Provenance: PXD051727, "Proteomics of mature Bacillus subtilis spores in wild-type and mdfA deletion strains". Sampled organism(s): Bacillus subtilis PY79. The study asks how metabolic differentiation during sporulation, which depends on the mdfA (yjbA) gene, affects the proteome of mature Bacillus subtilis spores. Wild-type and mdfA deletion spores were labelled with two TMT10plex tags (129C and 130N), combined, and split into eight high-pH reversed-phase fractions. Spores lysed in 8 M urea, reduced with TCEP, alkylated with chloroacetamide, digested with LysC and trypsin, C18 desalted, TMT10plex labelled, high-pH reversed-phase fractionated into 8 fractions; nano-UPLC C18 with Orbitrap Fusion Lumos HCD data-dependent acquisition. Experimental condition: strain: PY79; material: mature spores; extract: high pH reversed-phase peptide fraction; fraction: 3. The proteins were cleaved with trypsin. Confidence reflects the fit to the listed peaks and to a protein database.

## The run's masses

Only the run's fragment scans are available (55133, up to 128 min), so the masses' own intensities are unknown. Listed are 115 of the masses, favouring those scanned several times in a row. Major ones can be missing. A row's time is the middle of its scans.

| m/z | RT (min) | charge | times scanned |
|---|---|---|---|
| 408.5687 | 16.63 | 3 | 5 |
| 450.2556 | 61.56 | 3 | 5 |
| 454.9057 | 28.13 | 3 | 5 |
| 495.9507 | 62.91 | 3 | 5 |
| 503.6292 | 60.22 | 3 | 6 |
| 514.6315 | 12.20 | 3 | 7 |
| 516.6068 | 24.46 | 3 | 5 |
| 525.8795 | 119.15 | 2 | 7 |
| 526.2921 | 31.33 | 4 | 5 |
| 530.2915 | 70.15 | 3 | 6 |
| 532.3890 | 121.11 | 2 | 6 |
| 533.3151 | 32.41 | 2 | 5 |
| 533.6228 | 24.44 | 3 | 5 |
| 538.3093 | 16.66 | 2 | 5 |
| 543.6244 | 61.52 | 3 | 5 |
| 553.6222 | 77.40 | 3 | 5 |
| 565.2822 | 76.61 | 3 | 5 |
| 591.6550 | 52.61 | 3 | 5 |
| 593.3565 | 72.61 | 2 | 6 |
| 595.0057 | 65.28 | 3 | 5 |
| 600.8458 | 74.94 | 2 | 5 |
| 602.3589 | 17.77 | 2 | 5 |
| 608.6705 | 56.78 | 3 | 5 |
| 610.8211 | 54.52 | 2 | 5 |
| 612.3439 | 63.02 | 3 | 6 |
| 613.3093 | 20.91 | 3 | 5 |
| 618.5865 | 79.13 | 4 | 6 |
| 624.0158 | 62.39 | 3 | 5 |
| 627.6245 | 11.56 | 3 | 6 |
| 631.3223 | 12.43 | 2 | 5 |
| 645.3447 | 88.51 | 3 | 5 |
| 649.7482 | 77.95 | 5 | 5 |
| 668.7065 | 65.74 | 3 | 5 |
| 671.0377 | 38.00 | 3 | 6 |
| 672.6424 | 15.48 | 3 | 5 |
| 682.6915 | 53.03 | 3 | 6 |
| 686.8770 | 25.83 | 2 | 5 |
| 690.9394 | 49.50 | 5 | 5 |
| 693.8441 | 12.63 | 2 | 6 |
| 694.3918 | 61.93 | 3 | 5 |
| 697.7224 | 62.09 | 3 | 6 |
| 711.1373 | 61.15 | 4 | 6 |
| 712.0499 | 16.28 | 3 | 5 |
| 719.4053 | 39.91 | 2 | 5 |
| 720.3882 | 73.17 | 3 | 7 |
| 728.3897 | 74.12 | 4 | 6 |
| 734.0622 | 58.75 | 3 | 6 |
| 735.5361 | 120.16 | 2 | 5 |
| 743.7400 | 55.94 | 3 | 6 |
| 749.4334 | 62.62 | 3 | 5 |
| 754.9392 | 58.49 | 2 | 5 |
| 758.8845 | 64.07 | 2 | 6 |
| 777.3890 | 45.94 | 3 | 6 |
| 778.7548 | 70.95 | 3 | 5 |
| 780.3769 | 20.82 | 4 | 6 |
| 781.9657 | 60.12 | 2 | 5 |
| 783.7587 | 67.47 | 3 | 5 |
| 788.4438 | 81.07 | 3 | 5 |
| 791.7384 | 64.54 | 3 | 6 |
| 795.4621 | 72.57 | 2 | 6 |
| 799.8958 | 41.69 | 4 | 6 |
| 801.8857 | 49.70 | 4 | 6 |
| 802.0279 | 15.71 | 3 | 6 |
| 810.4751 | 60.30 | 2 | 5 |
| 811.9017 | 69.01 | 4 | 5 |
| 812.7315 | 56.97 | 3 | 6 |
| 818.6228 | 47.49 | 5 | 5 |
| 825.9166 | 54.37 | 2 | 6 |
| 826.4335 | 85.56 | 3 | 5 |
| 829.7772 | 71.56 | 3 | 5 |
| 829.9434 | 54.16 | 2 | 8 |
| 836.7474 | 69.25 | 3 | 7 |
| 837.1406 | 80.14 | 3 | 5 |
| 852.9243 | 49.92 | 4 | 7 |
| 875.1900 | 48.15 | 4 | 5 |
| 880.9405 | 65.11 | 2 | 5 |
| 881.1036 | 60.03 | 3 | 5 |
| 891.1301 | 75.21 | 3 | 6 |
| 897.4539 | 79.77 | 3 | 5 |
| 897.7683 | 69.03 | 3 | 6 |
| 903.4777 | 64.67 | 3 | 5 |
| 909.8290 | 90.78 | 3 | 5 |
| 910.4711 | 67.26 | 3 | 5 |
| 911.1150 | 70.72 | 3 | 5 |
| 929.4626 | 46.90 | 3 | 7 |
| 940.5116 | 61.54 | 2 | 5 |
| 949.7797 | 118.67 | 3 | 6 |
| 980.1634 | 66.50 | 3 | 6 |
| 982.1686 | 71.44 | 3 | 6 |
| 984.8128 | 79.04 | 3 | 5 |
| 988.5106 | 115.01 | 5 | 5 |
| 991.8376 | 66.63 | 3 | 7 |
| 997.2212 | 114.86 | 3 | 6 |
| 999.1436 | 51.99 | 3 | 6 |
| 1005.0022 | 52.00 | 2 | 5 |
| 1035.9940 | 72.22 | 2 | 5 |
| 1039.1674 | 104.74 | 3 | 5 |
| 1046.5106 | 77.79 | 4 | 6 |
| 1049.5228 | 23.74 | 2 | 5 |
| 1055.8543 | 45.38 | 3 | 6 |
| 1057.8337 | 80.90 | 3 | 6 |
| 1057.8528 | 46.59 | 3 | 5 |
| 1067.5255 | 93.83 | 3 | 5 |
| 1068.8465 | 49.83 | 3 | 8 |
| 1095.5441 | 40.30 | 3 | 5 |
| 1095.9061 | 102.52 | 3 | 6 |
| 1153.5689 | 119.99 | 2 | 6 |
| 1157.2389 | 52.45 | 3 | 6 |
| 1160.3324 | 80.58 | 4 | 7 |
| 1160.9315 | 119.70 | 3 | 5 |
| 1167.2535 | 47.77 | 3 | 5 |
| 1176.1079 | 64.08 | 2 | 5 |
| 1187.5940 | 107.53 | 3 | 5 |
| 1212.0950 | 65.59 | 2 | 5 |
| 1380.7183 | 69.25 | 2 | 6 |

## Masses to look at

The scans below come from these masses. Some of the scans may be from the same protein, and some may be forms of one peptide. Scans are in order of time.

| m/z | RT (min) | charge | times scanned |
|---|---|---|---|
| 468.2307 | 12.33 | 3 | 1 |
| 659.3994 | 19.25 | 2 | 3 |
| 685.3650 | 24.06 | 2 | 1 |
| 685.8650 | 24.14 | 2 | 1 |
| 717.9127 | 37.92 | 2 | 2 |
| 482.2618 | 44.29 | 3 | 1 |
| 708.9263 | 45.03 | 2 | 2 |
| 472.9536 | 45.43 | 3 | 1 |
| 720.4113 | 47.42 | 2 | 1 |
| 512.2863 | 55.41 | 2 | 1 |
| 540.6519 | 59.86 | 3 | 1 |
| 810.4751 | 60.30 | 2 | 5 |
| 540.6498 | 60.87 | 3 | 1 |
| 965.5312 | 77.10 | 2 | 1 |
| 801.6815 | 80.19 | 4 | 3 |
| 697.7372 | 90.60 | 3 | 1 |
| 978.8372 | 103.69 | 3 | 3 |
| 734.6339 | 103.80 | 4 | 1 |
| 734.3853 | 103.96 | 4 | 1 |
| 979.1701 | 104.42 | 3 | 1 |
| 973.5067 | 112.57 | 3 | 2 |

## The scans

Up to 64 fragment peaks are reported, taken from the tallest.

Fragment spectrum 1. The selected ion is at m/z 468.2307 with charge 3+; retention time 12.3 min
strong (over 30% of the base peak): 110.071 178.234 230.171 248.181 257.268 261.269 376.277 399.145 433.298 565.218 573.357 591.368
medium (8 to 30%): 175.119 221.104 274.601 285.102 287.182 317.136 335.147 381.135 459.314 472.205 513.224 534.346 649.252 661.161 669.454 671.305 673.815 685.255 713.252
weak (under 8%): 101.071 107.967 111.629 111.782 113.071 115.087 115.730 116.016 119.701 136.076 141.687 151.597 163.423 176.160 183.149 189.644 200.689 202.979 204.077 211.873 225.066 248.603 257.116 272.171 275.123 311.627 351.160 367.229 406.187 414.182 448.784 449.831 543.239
Matched peaks:
- 376.277: y1
- 433.298: y2
- 534.346: y3
- 591.368: y4
- 285.102: b2
- 399.145: b3
- 248.603: b4^2
- 713.252: b6
- 573.357: y4-18
- 287.182: y4-18^2
- 221.104: b2-64
- 335.147: b3-64
- 381.135: b3-18
- 649.252: b6-64
- 685.255: a6
- 414.182: int. PC[Carbamidomethyl]GV
- 110.071: immonium H
- 230.171: whole tag
Candidate sequences: {"HM[Oxidation]NPC[Carbamidomethyl]GVGTGK[TMT6plex]": "firm, 99%"}

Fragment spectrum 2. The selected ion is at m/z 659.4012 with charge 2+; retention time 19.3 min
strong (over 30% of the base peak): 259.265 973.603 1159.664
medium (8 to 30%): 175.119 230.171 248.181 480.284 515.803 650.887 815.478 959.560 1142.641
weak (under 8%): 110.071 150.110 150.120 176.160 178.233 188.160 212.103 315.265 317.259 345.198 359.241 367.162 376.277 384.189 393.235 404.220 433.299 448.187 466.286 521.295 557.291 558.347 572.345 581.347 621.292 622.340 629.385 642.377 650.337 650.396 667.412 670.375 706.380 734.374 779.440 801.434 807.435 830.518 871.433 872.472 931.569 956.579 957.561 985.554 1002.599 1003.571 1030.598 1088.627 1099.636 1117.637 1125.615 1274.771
Matched peaks:
- 175.119: y1
- 359.241: y3
- 973.603: y6
- 345.198: b1
- 830.518: b3
- 959.560: b4
- 480.284: b4^2
- 1030.598: b5
- 515.803: b5^2
- 572.345: b6^2
- 956.579: y6-17
- 931.569: a4
- 1002.599: a5
- 650.396: precursor-18^2
- 650.887: precursor-17^2
- 230.171: whole tag
Candidate sequences: {"[TMT6plex]-DK[TMT6plex]QEAIR": "firm, 98%"}

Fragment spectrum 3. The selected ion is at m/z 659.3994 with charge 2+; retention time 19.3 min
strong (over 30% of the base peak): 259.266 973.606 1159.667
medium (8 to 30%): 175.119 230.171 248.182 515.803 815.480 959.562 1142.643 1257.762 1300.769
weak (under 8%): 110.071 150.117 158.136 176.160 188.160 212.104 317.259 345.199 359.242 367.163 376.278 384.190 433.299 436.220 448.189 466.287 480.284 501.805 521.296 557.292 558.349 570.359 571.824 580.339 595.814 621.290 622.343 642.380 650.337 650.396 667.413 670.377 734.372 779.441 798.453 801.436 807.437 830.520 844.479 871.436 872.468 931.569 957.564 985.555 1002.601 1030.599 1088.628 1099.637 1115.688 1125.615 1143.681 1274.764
The same precursor as scan 2 and at about the same time. Shared peaks include that scan's b3, b4, b4^2, b5, b5^2, y1, y3 and y6.
Matched peaks:
- 175.119: y1
- 359.242: y3
- 973.606: y6
- 345.199: b1
- 830.520: b3
- 959.562: b4
- 480.284: b4^2
- 1030.599: b5
- 515.803: b5^2
- 1143.681: b6
- 931.569: a4
- 1002.601: a5
- 1115.688: a6
- 650.396: precursor-18^2
- 230.171: whole tag
Candidate sequences: {"[TMT6plex]-DK[TMT6plex]QEAIR": "firm, 98%"}

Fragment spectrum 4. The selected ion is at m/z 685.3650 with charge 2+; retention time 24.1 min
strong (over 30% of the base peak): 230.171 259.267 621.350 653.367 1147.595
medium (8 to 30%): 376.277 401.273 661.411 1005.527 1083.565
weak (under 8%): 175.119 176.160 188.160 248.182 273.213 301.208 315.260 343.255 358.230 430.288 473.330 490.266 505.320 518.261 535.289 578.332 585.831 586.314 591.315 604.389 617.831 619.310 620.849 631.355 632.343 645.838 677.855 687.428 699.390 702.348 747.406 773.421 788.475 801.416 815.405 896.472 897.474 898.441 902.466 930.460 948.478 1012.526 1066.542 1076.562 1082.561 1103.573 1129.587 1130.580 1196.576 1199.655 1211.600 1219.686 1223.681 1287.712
Matched peaks:
- 376.277: y1
- 505.320: y2
- 604.389: y3
- 301.208: b1
- 358.230: b2
- 518.261: b3
- 619.310: b4
- 687.428: y4-64
- 788.475: y5-64
- 1005.527: y7-64
- 702.348: b5-64
- 801.416: b6-64
- 930.460: b7-64
- 273.213: a1
- 490.266: a3
- 591.315: a4
- 653.367: precursor-64^2
- 230.171: whole tag
Candidate sequences: {"[TMT6plex]-AGC[Carbamidomethyl]TM[Oxidation]VEK[TMT6plex]": "good, 90%"}

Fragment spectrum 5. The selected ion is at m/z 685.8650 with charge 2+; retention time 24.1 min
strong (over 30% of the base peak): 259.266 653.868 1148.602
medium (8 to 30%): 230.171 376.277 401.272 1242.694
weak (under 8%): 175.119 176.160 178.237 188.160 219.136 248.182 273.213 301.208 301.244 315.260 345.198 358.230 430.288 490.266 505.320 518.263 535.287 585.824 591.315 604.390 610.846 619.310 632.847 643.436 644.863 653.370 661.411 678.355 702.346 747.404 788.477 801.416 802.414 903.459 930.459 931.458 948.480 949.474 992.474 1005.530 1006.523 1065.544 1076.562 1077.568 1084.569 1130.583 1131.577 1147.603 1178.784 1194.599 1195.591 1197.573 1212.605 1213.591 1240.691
Matched peaks:
- 376.277: y1
- 505.320: y2
- 604.390: y3
- 301.208: b1
- 358.230: b2
- 518.263: b3
- 619.310: b4
- 788.477: y5-64
- 1005.530: y7-64
- 702.346: b5-64
- 801.416: b6-64
- 930.459: b7-64
- 273.213: a1
- 490.266: a3
- 591.315: a4
- 653.370: precursor-64^2
- 230.171: whole tag
- 653.868: precursor-64^2 isotope
- 802.414: b6-64 isotope
- 931.458: b7-64 isotope
Candidate sequences: {"[TMT6plex]-AGC[Carbamidomethyl]TM[Oxidation]VEK[TMT6plex] isolated at M+1": "good, 90%"}

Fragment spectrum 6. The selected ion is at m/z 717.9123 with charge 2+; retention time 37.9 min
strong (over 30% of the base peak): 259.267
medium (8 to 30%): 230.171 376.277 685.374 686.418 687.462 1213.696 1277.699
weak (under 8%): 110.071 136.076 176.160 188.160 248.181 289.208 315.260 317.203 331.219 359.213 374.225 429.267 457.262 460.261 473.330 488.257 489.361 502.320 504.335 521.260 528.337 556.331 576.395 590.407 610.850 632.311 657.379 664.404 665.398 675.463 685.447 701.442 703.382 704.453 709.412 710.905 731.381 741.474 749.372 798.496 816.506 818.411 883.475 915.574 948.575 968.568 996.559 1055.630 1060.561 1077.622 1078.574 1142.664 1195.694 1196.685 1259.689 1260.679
Matched peaks:
- 376.277: y1
- 504.335: y2
- 704.453: y4
- 359.213: b1
- 488.257: b2
- 632.311: b4
- 731.381: b5
- 818.411: b6
- 331.219: a1
- 460.261: a2
- 703.382: a5
- 230.171: whole tag
Candidate sequences: {"[TMT6plex]-EEGSVSLQK[TMT6plex]": "good, 90%"}

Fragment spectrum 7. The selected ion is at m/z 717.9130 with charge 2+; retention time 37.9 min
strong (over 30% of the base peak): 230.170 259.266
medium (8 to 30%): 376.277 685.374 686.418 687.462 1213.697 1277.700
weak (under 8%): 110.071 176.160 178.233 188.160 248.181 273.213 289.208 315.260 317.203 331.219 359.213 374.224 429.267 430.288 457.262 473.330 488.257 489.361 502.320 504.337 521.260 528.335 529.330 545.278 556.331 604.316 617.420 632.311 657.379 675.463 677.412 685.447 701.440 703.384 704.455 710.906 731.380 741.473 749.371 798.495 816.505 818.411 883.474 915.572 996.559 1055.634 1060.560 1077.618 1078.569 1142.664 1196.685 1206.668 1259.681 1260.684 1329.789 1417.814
Same precursor as scan 6 and at about the same time. The peaks in common include that scan's b1, b2, b4, b5, b6, y1, y2 and y4.
Matched peaks:
- 376.277: y1
- 504.337: y2
- 617.420: y3
- 704.455: y4
- 359.213: b1
- 488.257: b2
- 545.278: b3
- 632.311: b4
- 731.380: b5
- 818.411: b6
- 331.219: a1
- 604.316: a4
- 703.384: a5
- 230.170: whole tag
Candidate sequences: {"[TMT6plex]-EEGSVSLQK[TMT6plex]": "good, 90%"}

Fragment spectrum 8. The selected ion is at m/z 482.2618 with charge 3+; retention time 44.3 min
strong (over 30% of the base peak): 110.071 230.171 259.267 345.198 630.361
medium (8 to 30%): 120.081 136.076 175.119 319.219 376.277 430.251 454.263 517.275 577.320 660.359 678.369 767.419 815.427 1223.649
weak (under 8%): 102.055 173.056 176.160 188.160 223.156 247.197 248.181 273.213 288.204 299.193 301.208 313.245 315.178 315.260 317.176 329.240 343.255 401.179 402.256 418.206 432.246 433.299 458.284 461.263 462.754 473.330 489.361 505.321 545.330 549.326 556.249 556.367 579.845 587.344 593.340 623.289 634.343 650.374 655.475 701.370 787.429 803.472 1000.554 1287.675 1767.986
Matched peaks:
- 175.119: y1
- 418.206: y3
- 517.275: y4
- 630.361: y5
- 767.419: y6
- 301.208: b1
- 430.251: b2
- 577.320: b3
- 678.369: b4
- 815.427: b5
- 401.179: y3-17
- 660.359: b4-18
- 273.213: a1
- 402.256: a2
- 549.326: a3
- 650.374: a4
- 787.429: a5
- 102.055: immonium E
- 110.071: immonium H
- 120.081: immonium F
- 230.171: whole tag
Candidate sequences: {"[TMT6plex]-AEFTHLVNER": "firm, 99%"}

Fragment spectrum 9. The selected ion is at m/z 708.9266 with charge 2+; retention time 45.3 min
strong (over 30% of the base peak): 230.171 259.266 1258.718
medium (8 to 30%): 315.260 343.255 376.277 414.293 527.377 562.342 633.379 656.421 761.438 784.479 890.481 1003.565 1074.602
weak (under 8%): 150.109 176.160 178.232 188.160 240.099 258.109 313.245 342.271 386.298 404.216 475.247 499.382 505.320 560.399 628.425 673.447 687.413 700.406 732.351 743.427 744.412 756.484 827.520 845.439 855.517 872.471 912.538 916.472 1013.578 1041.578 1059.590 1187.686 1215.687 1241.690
Matched peaks:
- 376.277: y1
- 505.320: y2
- 562.342: y3
- 633.379: y4
- 761.438: y5
- 890.481: y6
- 1003.565: y7
- 1074.602: y8
- 343.255: b1
- 414.293: b2
- 527.377: b3
- 656.421: b4
- 784.479: b5
- 855.517: b6
- 912.538: b7
- 1041.578: b8
- 743.427: y5-18
- 744.412: y5-17
- 872.471: y6-18
- 315.260: a1
- 386.298: a2
- 499.382: a3
- 628.425: a4
- 756.484: a5
- 827.520: a6
- 240.099: int. EQ-18
- 258.109: int. EQ
- 230.171: whole tag
Candidate sequences: {"[TMT6plex]-IAIEQAGEK[TMT6plex]": "firm, 99%"}

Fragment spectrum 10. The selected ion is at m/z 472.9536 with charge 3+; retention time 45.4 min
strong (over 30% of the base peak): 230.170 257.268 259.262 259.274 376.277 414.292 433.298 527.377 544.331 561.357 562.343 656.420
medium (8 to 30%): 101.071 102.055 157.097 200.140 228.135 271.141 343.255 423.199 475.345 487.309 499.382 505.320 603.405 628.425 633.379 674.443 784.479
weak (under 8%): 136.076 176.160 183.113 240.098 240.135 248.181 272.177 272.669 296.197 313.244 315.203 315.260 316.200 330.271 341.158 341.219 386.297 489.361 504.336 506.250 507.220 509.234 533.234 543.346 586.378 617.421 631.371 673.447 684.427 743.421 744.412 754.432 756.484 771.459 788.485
Same neutral mass as scan 9, at another charge and at about the same time. The peaks in common include scan 9's b2, b3, b4, b5, y1, y2, y3 and y4.
Matched peaks:
- 376.277: y1
- 505.320: y2
- 562.343: y3
- 633.379: y4
- 343.255: b1
- 414.292: b2
- 527.377: b3
- 656.420: b4
- 784.479: b5
- 487.309: y2-18
- 544.331: y3-18
- 272.669: y3-18^2
- 743.421: y5-18
- 744.412: y5-17
- 315.260: a1
- 386.297: a2
- 499.382: a3
- 628.425: a4
- 756.484: a5
- 101.071: immonium Q
- 102.055: immonium E
- 230.170: whole tag
Candidate sequences: {"[TMT6plex]-IAIEQAGEK[TMT6plex]": "firm, 99%"}

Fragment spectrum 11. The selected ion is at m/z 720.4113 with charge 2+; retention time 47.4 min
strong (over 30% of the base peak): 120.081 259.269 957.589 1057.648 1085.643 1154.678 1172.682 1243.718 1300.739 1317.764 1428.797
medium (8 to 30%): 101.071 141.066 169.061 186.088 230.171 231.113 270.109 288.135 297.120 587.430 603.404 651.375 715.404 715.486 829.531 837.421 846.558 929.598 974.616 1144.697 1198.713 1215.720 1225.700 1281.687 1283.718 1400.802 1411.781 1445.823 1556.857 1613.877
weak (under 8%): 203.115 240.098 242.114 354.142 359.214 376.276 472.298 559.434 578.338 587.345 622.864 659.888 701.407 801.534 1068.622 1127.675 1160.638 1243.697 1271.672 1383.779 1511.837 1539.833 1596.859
Matched peaks:
- 376.276: y1
- 603.404: y3
- 359.214: b1
- 472.298: b2
- 837.421: b5
- 701.407: y4-17
- 230.171: whole tag
Candidate sequences: {"[TMT6plex]-ELSYN[Deamidated]NIK[TMT6plex]": "speculative, 30%"}

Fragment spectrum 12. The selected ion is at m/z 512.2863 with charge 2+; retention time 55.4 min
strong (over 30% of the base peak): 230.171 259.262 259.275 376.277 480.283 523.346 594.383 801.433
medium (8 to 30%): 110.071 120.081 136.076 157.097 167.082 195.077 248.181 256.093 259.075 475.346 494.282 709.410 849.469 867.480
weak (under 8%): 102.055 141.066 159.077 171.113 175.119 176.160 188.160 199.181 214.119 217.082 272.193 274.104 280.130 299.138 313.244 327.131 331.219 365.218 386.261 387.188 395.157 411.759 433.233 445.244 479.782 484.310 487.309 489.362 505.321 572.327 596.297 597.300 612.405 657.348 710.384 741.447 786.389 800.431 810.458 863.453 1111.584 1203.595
Matched peaks: no assignments
Candidate sequences: no reliable match

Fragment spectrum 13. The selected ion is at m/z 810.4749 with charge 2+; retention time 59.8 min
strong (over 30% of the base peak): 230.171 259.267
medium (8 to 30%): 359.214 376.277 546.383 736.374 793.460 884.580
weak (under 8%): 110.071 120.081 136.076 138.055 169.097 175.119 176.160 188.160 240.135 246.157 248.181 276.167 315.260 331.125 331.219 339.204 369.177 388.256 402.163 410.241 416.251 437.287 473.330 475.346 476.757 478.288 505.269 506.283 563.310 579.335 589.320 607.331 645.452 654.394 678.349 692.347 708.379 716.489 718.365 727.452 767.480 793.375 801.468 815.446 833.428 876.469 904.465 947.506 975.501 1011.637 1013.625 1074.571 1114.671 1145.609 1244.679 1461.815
Matched peaks:
- 376.277: y1
- 475.346: y2
- 546.383: y3
- 645.452: y4
- 716.489: y5
- 884.580: y7
- 1013.625: y8
- 1114.671: y9
- 359.214: b1
- 506.283: b2
- 607.331: b3
- 736.374: b4
- 833.428: b5
- 904.465: b6
- 975.501: b7
- 1074.571: b8
- 1145.609: b9
- 1244.679: b10
- 589.320: b3-18
- 718.365: b4-18
- 331.219: a1
- 478.288: a2
- 579.335: a3
- 708.379: a4
- 876.469: a6
- 947.506: a7
- 801.468: precursor-18^2
- 240.135: int. PAA
- 339.204: int. PAAV
- 369.177: int. EPAA
- 410.241: int. PAAVA
- 120.081: immonium F
- 230.171: whole tag
Candidate sequences: {"[TMT6plex]-EFTEPAAVAVK[TMT6plex]": "firm, 99%"}

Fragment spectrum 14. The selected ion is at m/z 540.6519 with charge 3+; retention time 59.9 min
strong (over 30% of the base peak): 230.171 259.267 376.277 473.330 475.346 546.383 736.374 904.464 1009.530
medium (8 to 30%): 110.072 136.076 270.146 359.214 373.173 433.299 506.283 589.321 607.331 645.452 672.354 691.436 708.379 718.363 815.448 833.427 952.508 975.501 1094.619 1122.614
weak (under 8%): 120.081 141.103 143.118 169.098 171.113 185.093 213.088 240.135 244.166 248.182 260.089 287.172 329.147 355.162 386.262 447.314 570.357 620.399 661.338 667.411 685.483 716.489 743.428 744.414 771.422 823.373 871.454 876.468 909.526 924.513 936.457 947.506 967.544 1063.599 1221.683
The same neutral mass as scan 13, in a different charge state and at about the same time. Shared peaks include that scan's b5, b6, b7, y1, y2, y3, y4 and y5.
Matched peaks:
- 376.277: y1
- 475.346: y2
- 546.383: y3
- 645.452: y4
- 716.489: y5
- 359.214: b1
- 506.283: b2
- 607.331: b3
- 736.374: b4
- 833.427: b5
- 904.464: b6
- 975.501: b7
- 589.321: b3-18
- 718.363: b4-18
- 708.379: a4
- 876.468: a6
- 947.506: a7
- 141.103: int. PA-28
- 143.118: int. AV-28
- 169.098: int. PA
- 171.113: int. AV
- 240.135: int. PAA
- 120.081: immonium F
- 230.171: whole tag
Candidate sequences: {"[TMT6plex]-EFTEPAAVAVK[TMT6plex]": "firm, 99%"}

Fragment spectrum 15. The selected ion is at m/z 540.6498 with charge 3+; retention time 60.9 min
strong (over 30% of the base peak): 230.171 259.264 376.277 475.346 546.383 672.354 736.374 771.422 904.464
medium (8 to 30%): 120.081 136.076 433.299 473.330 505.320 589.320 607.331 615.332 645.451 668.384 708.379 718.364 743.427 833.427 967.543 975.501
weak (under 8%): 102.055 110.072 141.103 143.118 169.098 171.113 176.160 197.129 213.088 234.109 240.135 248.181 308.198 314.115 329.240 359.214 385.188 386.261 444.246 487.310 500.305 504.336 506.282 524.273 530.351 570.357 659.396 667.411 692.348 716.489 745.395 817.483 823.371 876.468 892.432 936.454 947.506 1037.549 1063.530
The same precursor as scan 14. The peaks in common include scan 14's b5, b6, b7, y1, y2, y3, y4 and y5.
Matched peaks:
- 376.277: y1
- 475.346: y2
- 546.383: y3
- 645.451: y4
- 716.489: y5
- 359.214: b1
- 506.282: b2
- 607.331: b3
- 736.374: b4
- 833.427: b5
- 904.464: b6
- 975.501: b7
- 589.320: b3-18
- 718.364: b4-18
- 708.379: a4
- 876.468: a6
- 947.506: a7
- 141.103: int. PA-28
- 143.118: int. AV-28
- 169.098: int. PA
- 171.113: int. AV
- 240.135: int. PAA
- 102.055: immonium E
- 120.081: immonium F
- 230.171: whole tag
Candidate sequences: {"[TMT6plex]-EFTEPAAVAVK[TMT6plex]": "firm, 99%"}

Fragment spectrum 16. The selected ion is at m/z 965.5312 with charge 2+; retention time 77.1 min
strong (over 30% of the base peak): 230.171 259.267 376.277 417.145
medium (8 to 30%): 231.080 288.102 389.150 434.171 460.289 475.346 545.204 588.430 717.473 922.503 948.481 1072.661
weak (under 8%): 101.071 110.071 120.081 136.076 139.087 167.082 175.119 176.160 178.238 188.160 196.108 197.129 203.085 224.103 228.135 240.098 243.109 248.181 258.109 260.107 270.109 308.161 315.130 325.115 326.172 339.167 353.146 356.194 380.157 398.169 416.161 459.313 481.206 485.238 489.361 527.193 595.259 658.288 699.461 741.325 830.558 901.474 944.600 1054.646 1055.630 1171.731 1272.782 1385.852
Matched peaks: no assignments
Candidate sequences: unidentified

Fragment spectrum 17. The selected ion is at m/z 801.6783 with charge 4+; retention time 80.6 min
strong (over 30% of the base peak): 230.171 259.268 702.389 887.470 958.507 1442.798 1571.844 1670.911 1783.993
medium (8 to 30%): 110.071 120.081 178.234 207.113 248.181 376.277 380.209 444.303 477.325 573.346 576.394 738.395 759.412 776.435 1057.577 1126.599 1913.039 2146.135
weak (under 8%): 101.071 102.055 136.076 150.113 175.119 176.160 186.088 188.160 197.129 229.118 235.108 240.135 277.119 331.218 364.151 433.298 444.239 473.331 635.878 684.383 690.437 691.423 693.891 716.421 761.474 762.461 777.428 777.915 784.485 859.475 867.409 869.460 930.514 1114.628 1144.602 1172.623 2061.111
Matched peaks: no assignments
Candidate sequences: unassigned

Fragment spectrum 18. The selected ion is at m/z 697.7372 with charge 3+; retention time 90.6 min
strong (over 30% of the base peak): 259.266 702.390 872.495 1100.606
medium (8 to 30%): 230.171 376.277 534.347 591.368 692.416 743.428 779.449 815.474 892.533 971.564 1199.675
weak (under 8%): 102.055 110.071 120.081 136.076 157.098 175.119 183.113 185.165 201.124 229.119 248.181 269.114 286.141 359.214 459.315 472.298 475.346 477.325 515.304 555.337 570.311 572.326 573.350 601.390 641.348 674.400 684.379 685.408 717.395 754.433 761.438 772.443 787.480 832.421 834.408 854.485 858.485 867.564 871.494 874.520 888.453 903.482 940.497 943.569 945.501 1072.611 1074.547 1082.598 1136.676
Matched peaks:
- 376.277: y1
- 477.325: y2
- 534.347: y3
- 591.368: y4
- 692.416: y5
- 779.449: y6
- 892.533: y7
- 359.214: b1
- 472.298: b2
- 573.350: b3
- 702.390: b4
- 815.474: b5
- 872.495: b6
- 971.564: b7
- 1100.606: b8
- 1199.675: b9
- 459.315: y2-18
- 674.400: y5-18
- 761.438: y6-18
- 874.520: y7-18
- 858.485: y15-17^2
- 555.337: b3-18
- 684.379: b4-18
- 854.485: b6-18
- 1082.598: b8-18
- 787.480: a5
- 943.569: a7
- 1072.611: a8
- 157.098: int. GV
- 183.113: int. IS-18
- 201.124: int. IS
- 229.119: int. VE
- 286.141: int. GVE
- 102.055: immonium E
- 230.171: whole tag
Candidate sequences: {"[TMT6plex]-ELTELGVEVISTGGTK[TMT6plex]": "firm, 99%"}
Probably mixed in: [TMT6plex]-GIDGISMIELDQTDVVR [z=3] - y1 175.119, b3 515.304, b4 572.326, b5 685.408, y6 717.395, b6 772.443, y7 832.421, b7 903.482, y8 945.501, y9 1074.547

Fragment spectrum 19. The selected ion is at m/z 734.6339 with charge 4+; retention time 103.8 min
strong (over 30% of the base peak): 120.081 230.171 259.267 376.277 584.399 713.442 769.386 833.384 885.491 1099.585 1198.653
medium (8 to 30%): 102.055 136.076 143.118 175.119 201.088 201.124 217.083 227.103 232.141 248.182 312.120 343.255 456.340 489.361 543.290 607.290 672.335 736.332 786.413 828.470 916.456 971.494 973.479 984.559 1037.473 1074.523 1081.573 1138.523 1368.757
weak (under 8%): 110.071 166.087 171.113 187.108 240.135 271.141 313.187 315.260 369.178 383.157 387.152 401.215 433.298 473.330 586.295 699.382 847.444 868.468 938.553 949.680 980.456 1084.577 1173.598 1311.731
Matched peaks:
- 175.119: y1
- 232.141: y2
- 607.290: y5
- 736.332: y6
- 833.384: y7
- 980.456: y8
- 1037.473: y9
- 1138.523: y10
- 343.255: b1
- 456.340: b2
- 584.399: b3
- 713.442: b4
- 828.470: b5
- 885.491: b6
- 984.559: b7
- 1099.585: b8
- 1198.653: b9
- 1311.731: b10
- 1368.757: b11
- 543.290: y5-64
- 672.335: y6-64
- 769.386: y7-64
- 916.456: y8-64
- 973.479: y9-64
- 1074.523: y10-64
- 1173.598: y11-64
- 868.468: b6-17
- 1081.573: b8-18
- 315.260: a1
- 143.118: int. IG-28
- 171.113: int. IG
- 201.124: int. IS
- 217.083: int. SE
- 227.103: int. PE
- 387.152: int. N[Deamidated]GVD
- 102.055: immonium E
- 120.081: immonium F
- 230.171: whole tag
Candidate sequences: {"[TMT6plex]-LLQEN[Deamidated]GVDVIGISEVTGFPEIM[Oxidation]DGR isolated at M+1": "good, 90%"}

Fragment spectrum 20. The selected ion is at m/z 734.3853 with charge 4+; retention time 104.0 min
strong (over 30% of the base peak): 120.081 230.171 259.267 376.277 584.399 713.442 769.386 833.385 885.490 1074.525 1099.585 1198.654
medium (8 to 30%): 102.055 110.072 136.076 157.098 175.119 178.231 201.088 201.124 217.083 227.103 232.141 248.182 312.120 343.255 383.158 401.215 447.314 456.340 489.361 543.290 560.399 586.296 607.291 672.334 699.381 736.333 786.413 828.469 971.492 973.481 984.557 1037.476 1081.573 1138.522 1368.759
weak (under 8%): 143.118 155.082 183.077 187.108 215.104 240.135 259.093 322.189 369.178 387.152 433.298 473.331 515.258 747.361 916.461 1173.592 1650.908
Matched peaks:
- 175.119: y1
- 232.141: y2
- 607.291: y5
- 736.333: y6
- 833.385: y7
- 1037.476: y9
- 1138.522: y10
- 343.255: b1
- 456.340: b2
- 584.399: b3
- 713.442: b4
- 828.469: b5
- 885.490: b6
- 984.557: b7
- 1099.585: b8
- 1198.654: b9
- 1368.759: b11
- 543.290: y5-64
- 672.334: y6-64
- 769.386: y7-64
- 973.481: y9-64
- 1074.525: y10-64
- 1173.592: y11-64
- 1081.573: b8-18
- 157.098: int. GV
- 187.108: int. VN[Deamidated]-28
- 201.124: int. IS
- 215.104: int. VN[Deamidated]
- 217.083: int. SE
- 227.103: int. PE
- 387.152: int. N[Deamidated]GVN[Deamidated]
- 102.055: immonium E
- 120.081: immonium F
- 230.171: whole tag
Candidate sequences: {"[TMT6plex]-LLQEN[Deamidated]GVN[Deamidated]VIGISEVTGFPEIM[Oxidation]DGR": "good, 90%"}

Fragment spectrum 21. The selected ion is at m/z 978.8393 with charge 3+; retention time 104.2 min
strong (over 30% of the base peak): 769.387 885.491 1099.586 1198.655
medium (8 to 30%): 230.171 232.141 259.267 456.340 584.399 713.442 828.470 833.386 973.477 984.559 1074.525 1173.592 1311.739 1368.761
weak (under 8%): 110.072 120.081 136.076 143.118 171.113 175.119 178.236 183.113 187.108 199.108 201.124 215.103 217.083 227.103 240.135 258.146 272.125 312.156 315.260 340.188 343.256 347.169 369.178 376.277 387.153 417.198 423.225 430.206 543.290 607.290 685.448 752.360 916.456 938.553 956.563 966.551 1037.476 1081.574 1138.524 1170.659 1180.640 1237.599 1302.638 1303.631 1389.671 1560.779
The same neutral mass as scan 20, at another charge and at about the same time. Recurring here: that scan's b9, b11, y1, y2, y5, y7, y9 and y10.
Matched peaks:
- 175.119: y1
- 232.141: y2
- 347.169: y3
- 607.290: y5
- 833.386: y7
- 417.198: y7^2
- 1037.476: y9
- 1138.524: y10
- 1237.599: y11
- 343.256: b1
- 456.340: b2
- 584.399: b3
- 713.442: b4
- 828.470: b5
- 885.491: b6
- 984.559: b7
- 1099.586: b8
- 1198.655: b9
- 1311.739: b10
- 1368.761: b11
- 430.206: y4-64
- 543.290: y5-64
- 769.387: y7-64
- 916.456: y8-64
- 973.477: y9-64
- 1074.525: y10-64
- 1173.592: y11-64
- 1302.638: y12-64
- 1389.671: y13-64
- 966.551: b7-18
- 1081.574: b8-18
- 1180.640: b9-18
- 315.260: a1
- 685.448: a4
- 956.563: a7
- 1170.659: a9
- 143.118: int. IG-28
- 171.113: int. IG
- 183.113: int. IS-18
- 187.108: int. VN[Deamidated]-28
- 199.108: int. PE-28
- 201.124: int. IS
- 215.103: int. VN[Deamidated]
- 217.083: int. SE
- 227.103: int. PE
- 240.135: int. GIS-18
- 258.146: int. GIS
- 272.125: int. N[Deamidated]GV
- 340.188: int. PEI
- 387.153: int. N[Deamidated]GVN[Deamidated]
- 120.081: immonium F
- 230.171: whole tag
- 1303.631: y12-64 isotope
Candidate sequences: {"[TMT6plex]-LLQEN[Deamidated]GVN[Deamidated]VIGISEVTGFPEIM[Oxidation]DGR": "firm, 99%"}

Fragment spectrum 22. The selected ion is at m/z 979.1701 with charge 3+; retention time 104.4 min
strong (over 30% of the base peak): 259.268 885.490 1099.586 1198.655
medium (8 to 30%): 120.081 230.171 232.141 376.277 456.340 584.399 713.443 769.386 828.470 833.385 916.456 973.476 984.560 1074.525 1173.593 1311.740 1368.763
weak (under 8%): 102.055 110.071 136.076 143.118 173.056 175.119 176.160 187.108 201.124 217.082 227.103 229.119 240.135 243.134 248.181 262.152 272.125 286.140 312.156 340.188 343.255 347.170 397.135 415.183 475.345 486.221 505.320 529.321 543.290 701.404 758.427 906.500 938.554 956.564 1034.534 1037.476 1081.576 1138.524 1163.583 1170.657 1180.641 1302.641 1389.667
Matched peaks:
- 175.119: y1
- 232.141: y2
- 347.170: y3
- 833.385: y7
- 1037.476: y9
- 1138.524: y10
- 343.255: b1
- 456.340: b2
- 584.399: b3
- 713.443: b4
- 828.470: b5
- 885.490: b6
- 984.560: b7
- 1099.586: b8
- 1198.655: b9
- 1311.740: b10
- 1368.763: b11
- 543.290: y5-64
- 769.386: y7-64
- 916.456: y8-64
- 973.476: y9-64
- 1074.525: y10-64
- 1173.593: y11-64
- 1302.641: y12-64
- 1389.667: y13-64
- 1081.576: b8-18
- 1180.641: b9-18
- 956.564: a7
- 1170.657: a9
- 173.056: int. N[Deamidated]G
- 201.124: int. IS
- 217.082: int. SE
- 227.103: int. PE
- 229.119: int. EV
- 243.134: int. EI
- 272.125: int. N[Deamidated]GV
- 340.188: int. PEI
- 486.221: int. LQEN[Deamidated]
- 102.055: immonium E
- 120.081: immonium F
- 230.171: whole tag
Candidate sequences: {"[TMT6plex]-LLQEN[Deamidated]GVDVIGISEVTGFPEIM[Oxidation]DGR isolated at M+1": "good, 90%"}

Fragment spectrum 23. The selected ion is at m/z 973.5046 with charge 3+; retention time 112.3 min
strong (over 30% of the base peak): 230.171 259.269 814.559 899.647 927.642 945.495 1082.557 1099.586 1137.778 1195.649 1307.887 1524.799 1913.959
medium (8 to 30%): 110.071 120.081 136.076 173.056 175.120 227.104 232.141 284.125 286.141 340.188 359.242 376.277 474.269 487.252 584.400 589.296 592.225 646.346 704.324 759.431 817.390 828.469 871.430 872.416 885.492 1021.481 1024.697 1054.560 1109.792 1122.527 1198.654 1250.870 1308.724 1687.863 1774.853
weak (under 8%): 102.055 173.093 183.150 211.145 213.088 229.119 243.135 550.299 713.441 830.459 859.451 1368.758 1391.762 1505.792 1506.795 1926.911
Against scan 21, this peptide measures about 16.00 Da lighter. The peaks in common include that scan's b4, b5, b6, b8, b9, b11, y1 and y2. Moved by the same mass: scan 21's y7 to 817.390, y9 to 1021.481, y10 to 1122.527.
Matched peaks:
- 175.120: y1
- 232.141: y2
- 817.390: y7
- 1021.481: y9
- 1122.527: y10
- 584.400: b3
- 713.441: b4
- 828.469: b5
- 885.492: b6
- 1099.586: b8
- 1198.654: b9
- 1368.758: b11
- 1082.557: b8-17
- 340.188: int. PEI
- 102.055: immonium E
- 120.081: immonium F
- 230.171: whole tag
Candidate sequences: {"[TMT6plex]-LLQEN[Deamidated]GVN[Deamidated]VIGISEVTGFPEIMDGR": "firm, 99%"}

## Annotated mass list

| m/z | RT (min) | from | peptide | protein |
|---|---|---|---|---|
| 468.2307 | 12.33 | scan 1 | HM[Oxidation]NPC[Carbamidomethyl]GVGTGK[TMT6plex] | purH |
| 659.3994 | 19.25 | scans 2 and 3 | [TMT6plex]-DK[TMT6plex]QEAIR | ribC |
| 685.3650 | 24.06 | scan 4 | [TMT6plex]-AGC[Carbamidomethyl]TM[Oxidation]VEK[TMT6plex] | ribC |
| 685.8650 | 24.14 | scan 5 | [TMT6plex]-AGC[Carbamidomethyl]TM[Oxidation]VEK[TMT6plex] isolated at M+1 | ribC |
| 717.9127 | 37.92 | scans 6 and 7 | [TMT6plex]-EEGSVSLQK[TMT6plex] | purH |
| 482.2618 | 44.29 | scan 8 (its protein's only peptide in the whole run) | [TMT6plex]-AEFTHLVNER | mhqN (rests on one peptide) |
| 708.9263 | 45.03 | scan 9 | [TMT6plex]-IAIEQAGEK[TMT6plex] | purH |
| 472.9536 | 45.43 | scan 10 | [TMT6plex]-IAIEQAGEK[TMT6plex] | purH |
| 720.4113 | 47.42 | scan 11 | [TMT6plex]-ELSYN[Deamidated]NIK[TMT6plex] (only a guess) | purH, if the peptide is right |
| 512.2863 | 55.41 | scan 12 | unassigned | - |
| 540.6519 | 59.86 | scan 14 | [TMT6plex]-EFTEPAAVAVK[TMT6plex] | purH |
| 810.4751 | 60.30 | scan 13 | [TMT6plex]-EFTEPAAVAVK[TMT6plex] | purH |
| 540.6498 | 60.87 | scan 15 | [TMT6plex]-EFTEPAAVAVK[TMT6plex] | purH |
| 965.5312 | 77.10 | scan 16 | unassigned | - |
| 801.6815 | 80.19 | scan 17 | unassigned | - |
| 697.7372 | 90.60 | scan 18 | [TMT6plex]-ELTELGVEVISTGGTK[TMT6plex] | purH |
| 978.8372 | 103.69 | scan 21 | [TMT6plex]-LLQEN[Deamidated]GVN[Deamidated]VIGISEVTGFPEIM[Oxidation]DGR | a variant or close relative of purH |
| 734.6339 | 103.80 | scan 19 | [TMT6plex]-LLQEN[Deamidated]GVDVIGISEVTGFPEIM[Oxidation]DGR isolated at M+1 | purH |
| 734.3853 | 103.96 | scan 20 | [TMT6plex]-LLQEN[Deamidated]GVN[Deamidated]VIGISEVTGFPEIM[Oxidation]DGR | a variant or close relative of purH |
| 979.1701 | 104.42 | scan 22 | [TMT6plex]-LLQEN[Deamidated]GVDVIGISEVTGFPEIM[Oxidation]DGR isolated at M+1 | purH |
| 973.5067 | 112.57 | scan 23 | [TMT6plex]-LLQEN[Deamidated]GVN[Deamidated]VIGISEVTGFPEIMDGR | a variant or close relative of purH |

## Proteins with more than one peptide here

- Scans 1, 6, 7, 9, 10, 13, 14, 15, 18, 19, 20, 21, 22 and 23: 7 peptides of Bifunctional purine biosynthesis protein PurH (purH, P12048) or of its close relatives. Scan 11 may belong here too.
- Scans 2, 3, 4 and 5: 2 peptides of Bifunctional riboflavin kinase/FMN adenylyltransferase (ribC, P54575). These scans cover residues 150-157 and 303-309 of its 316 residues.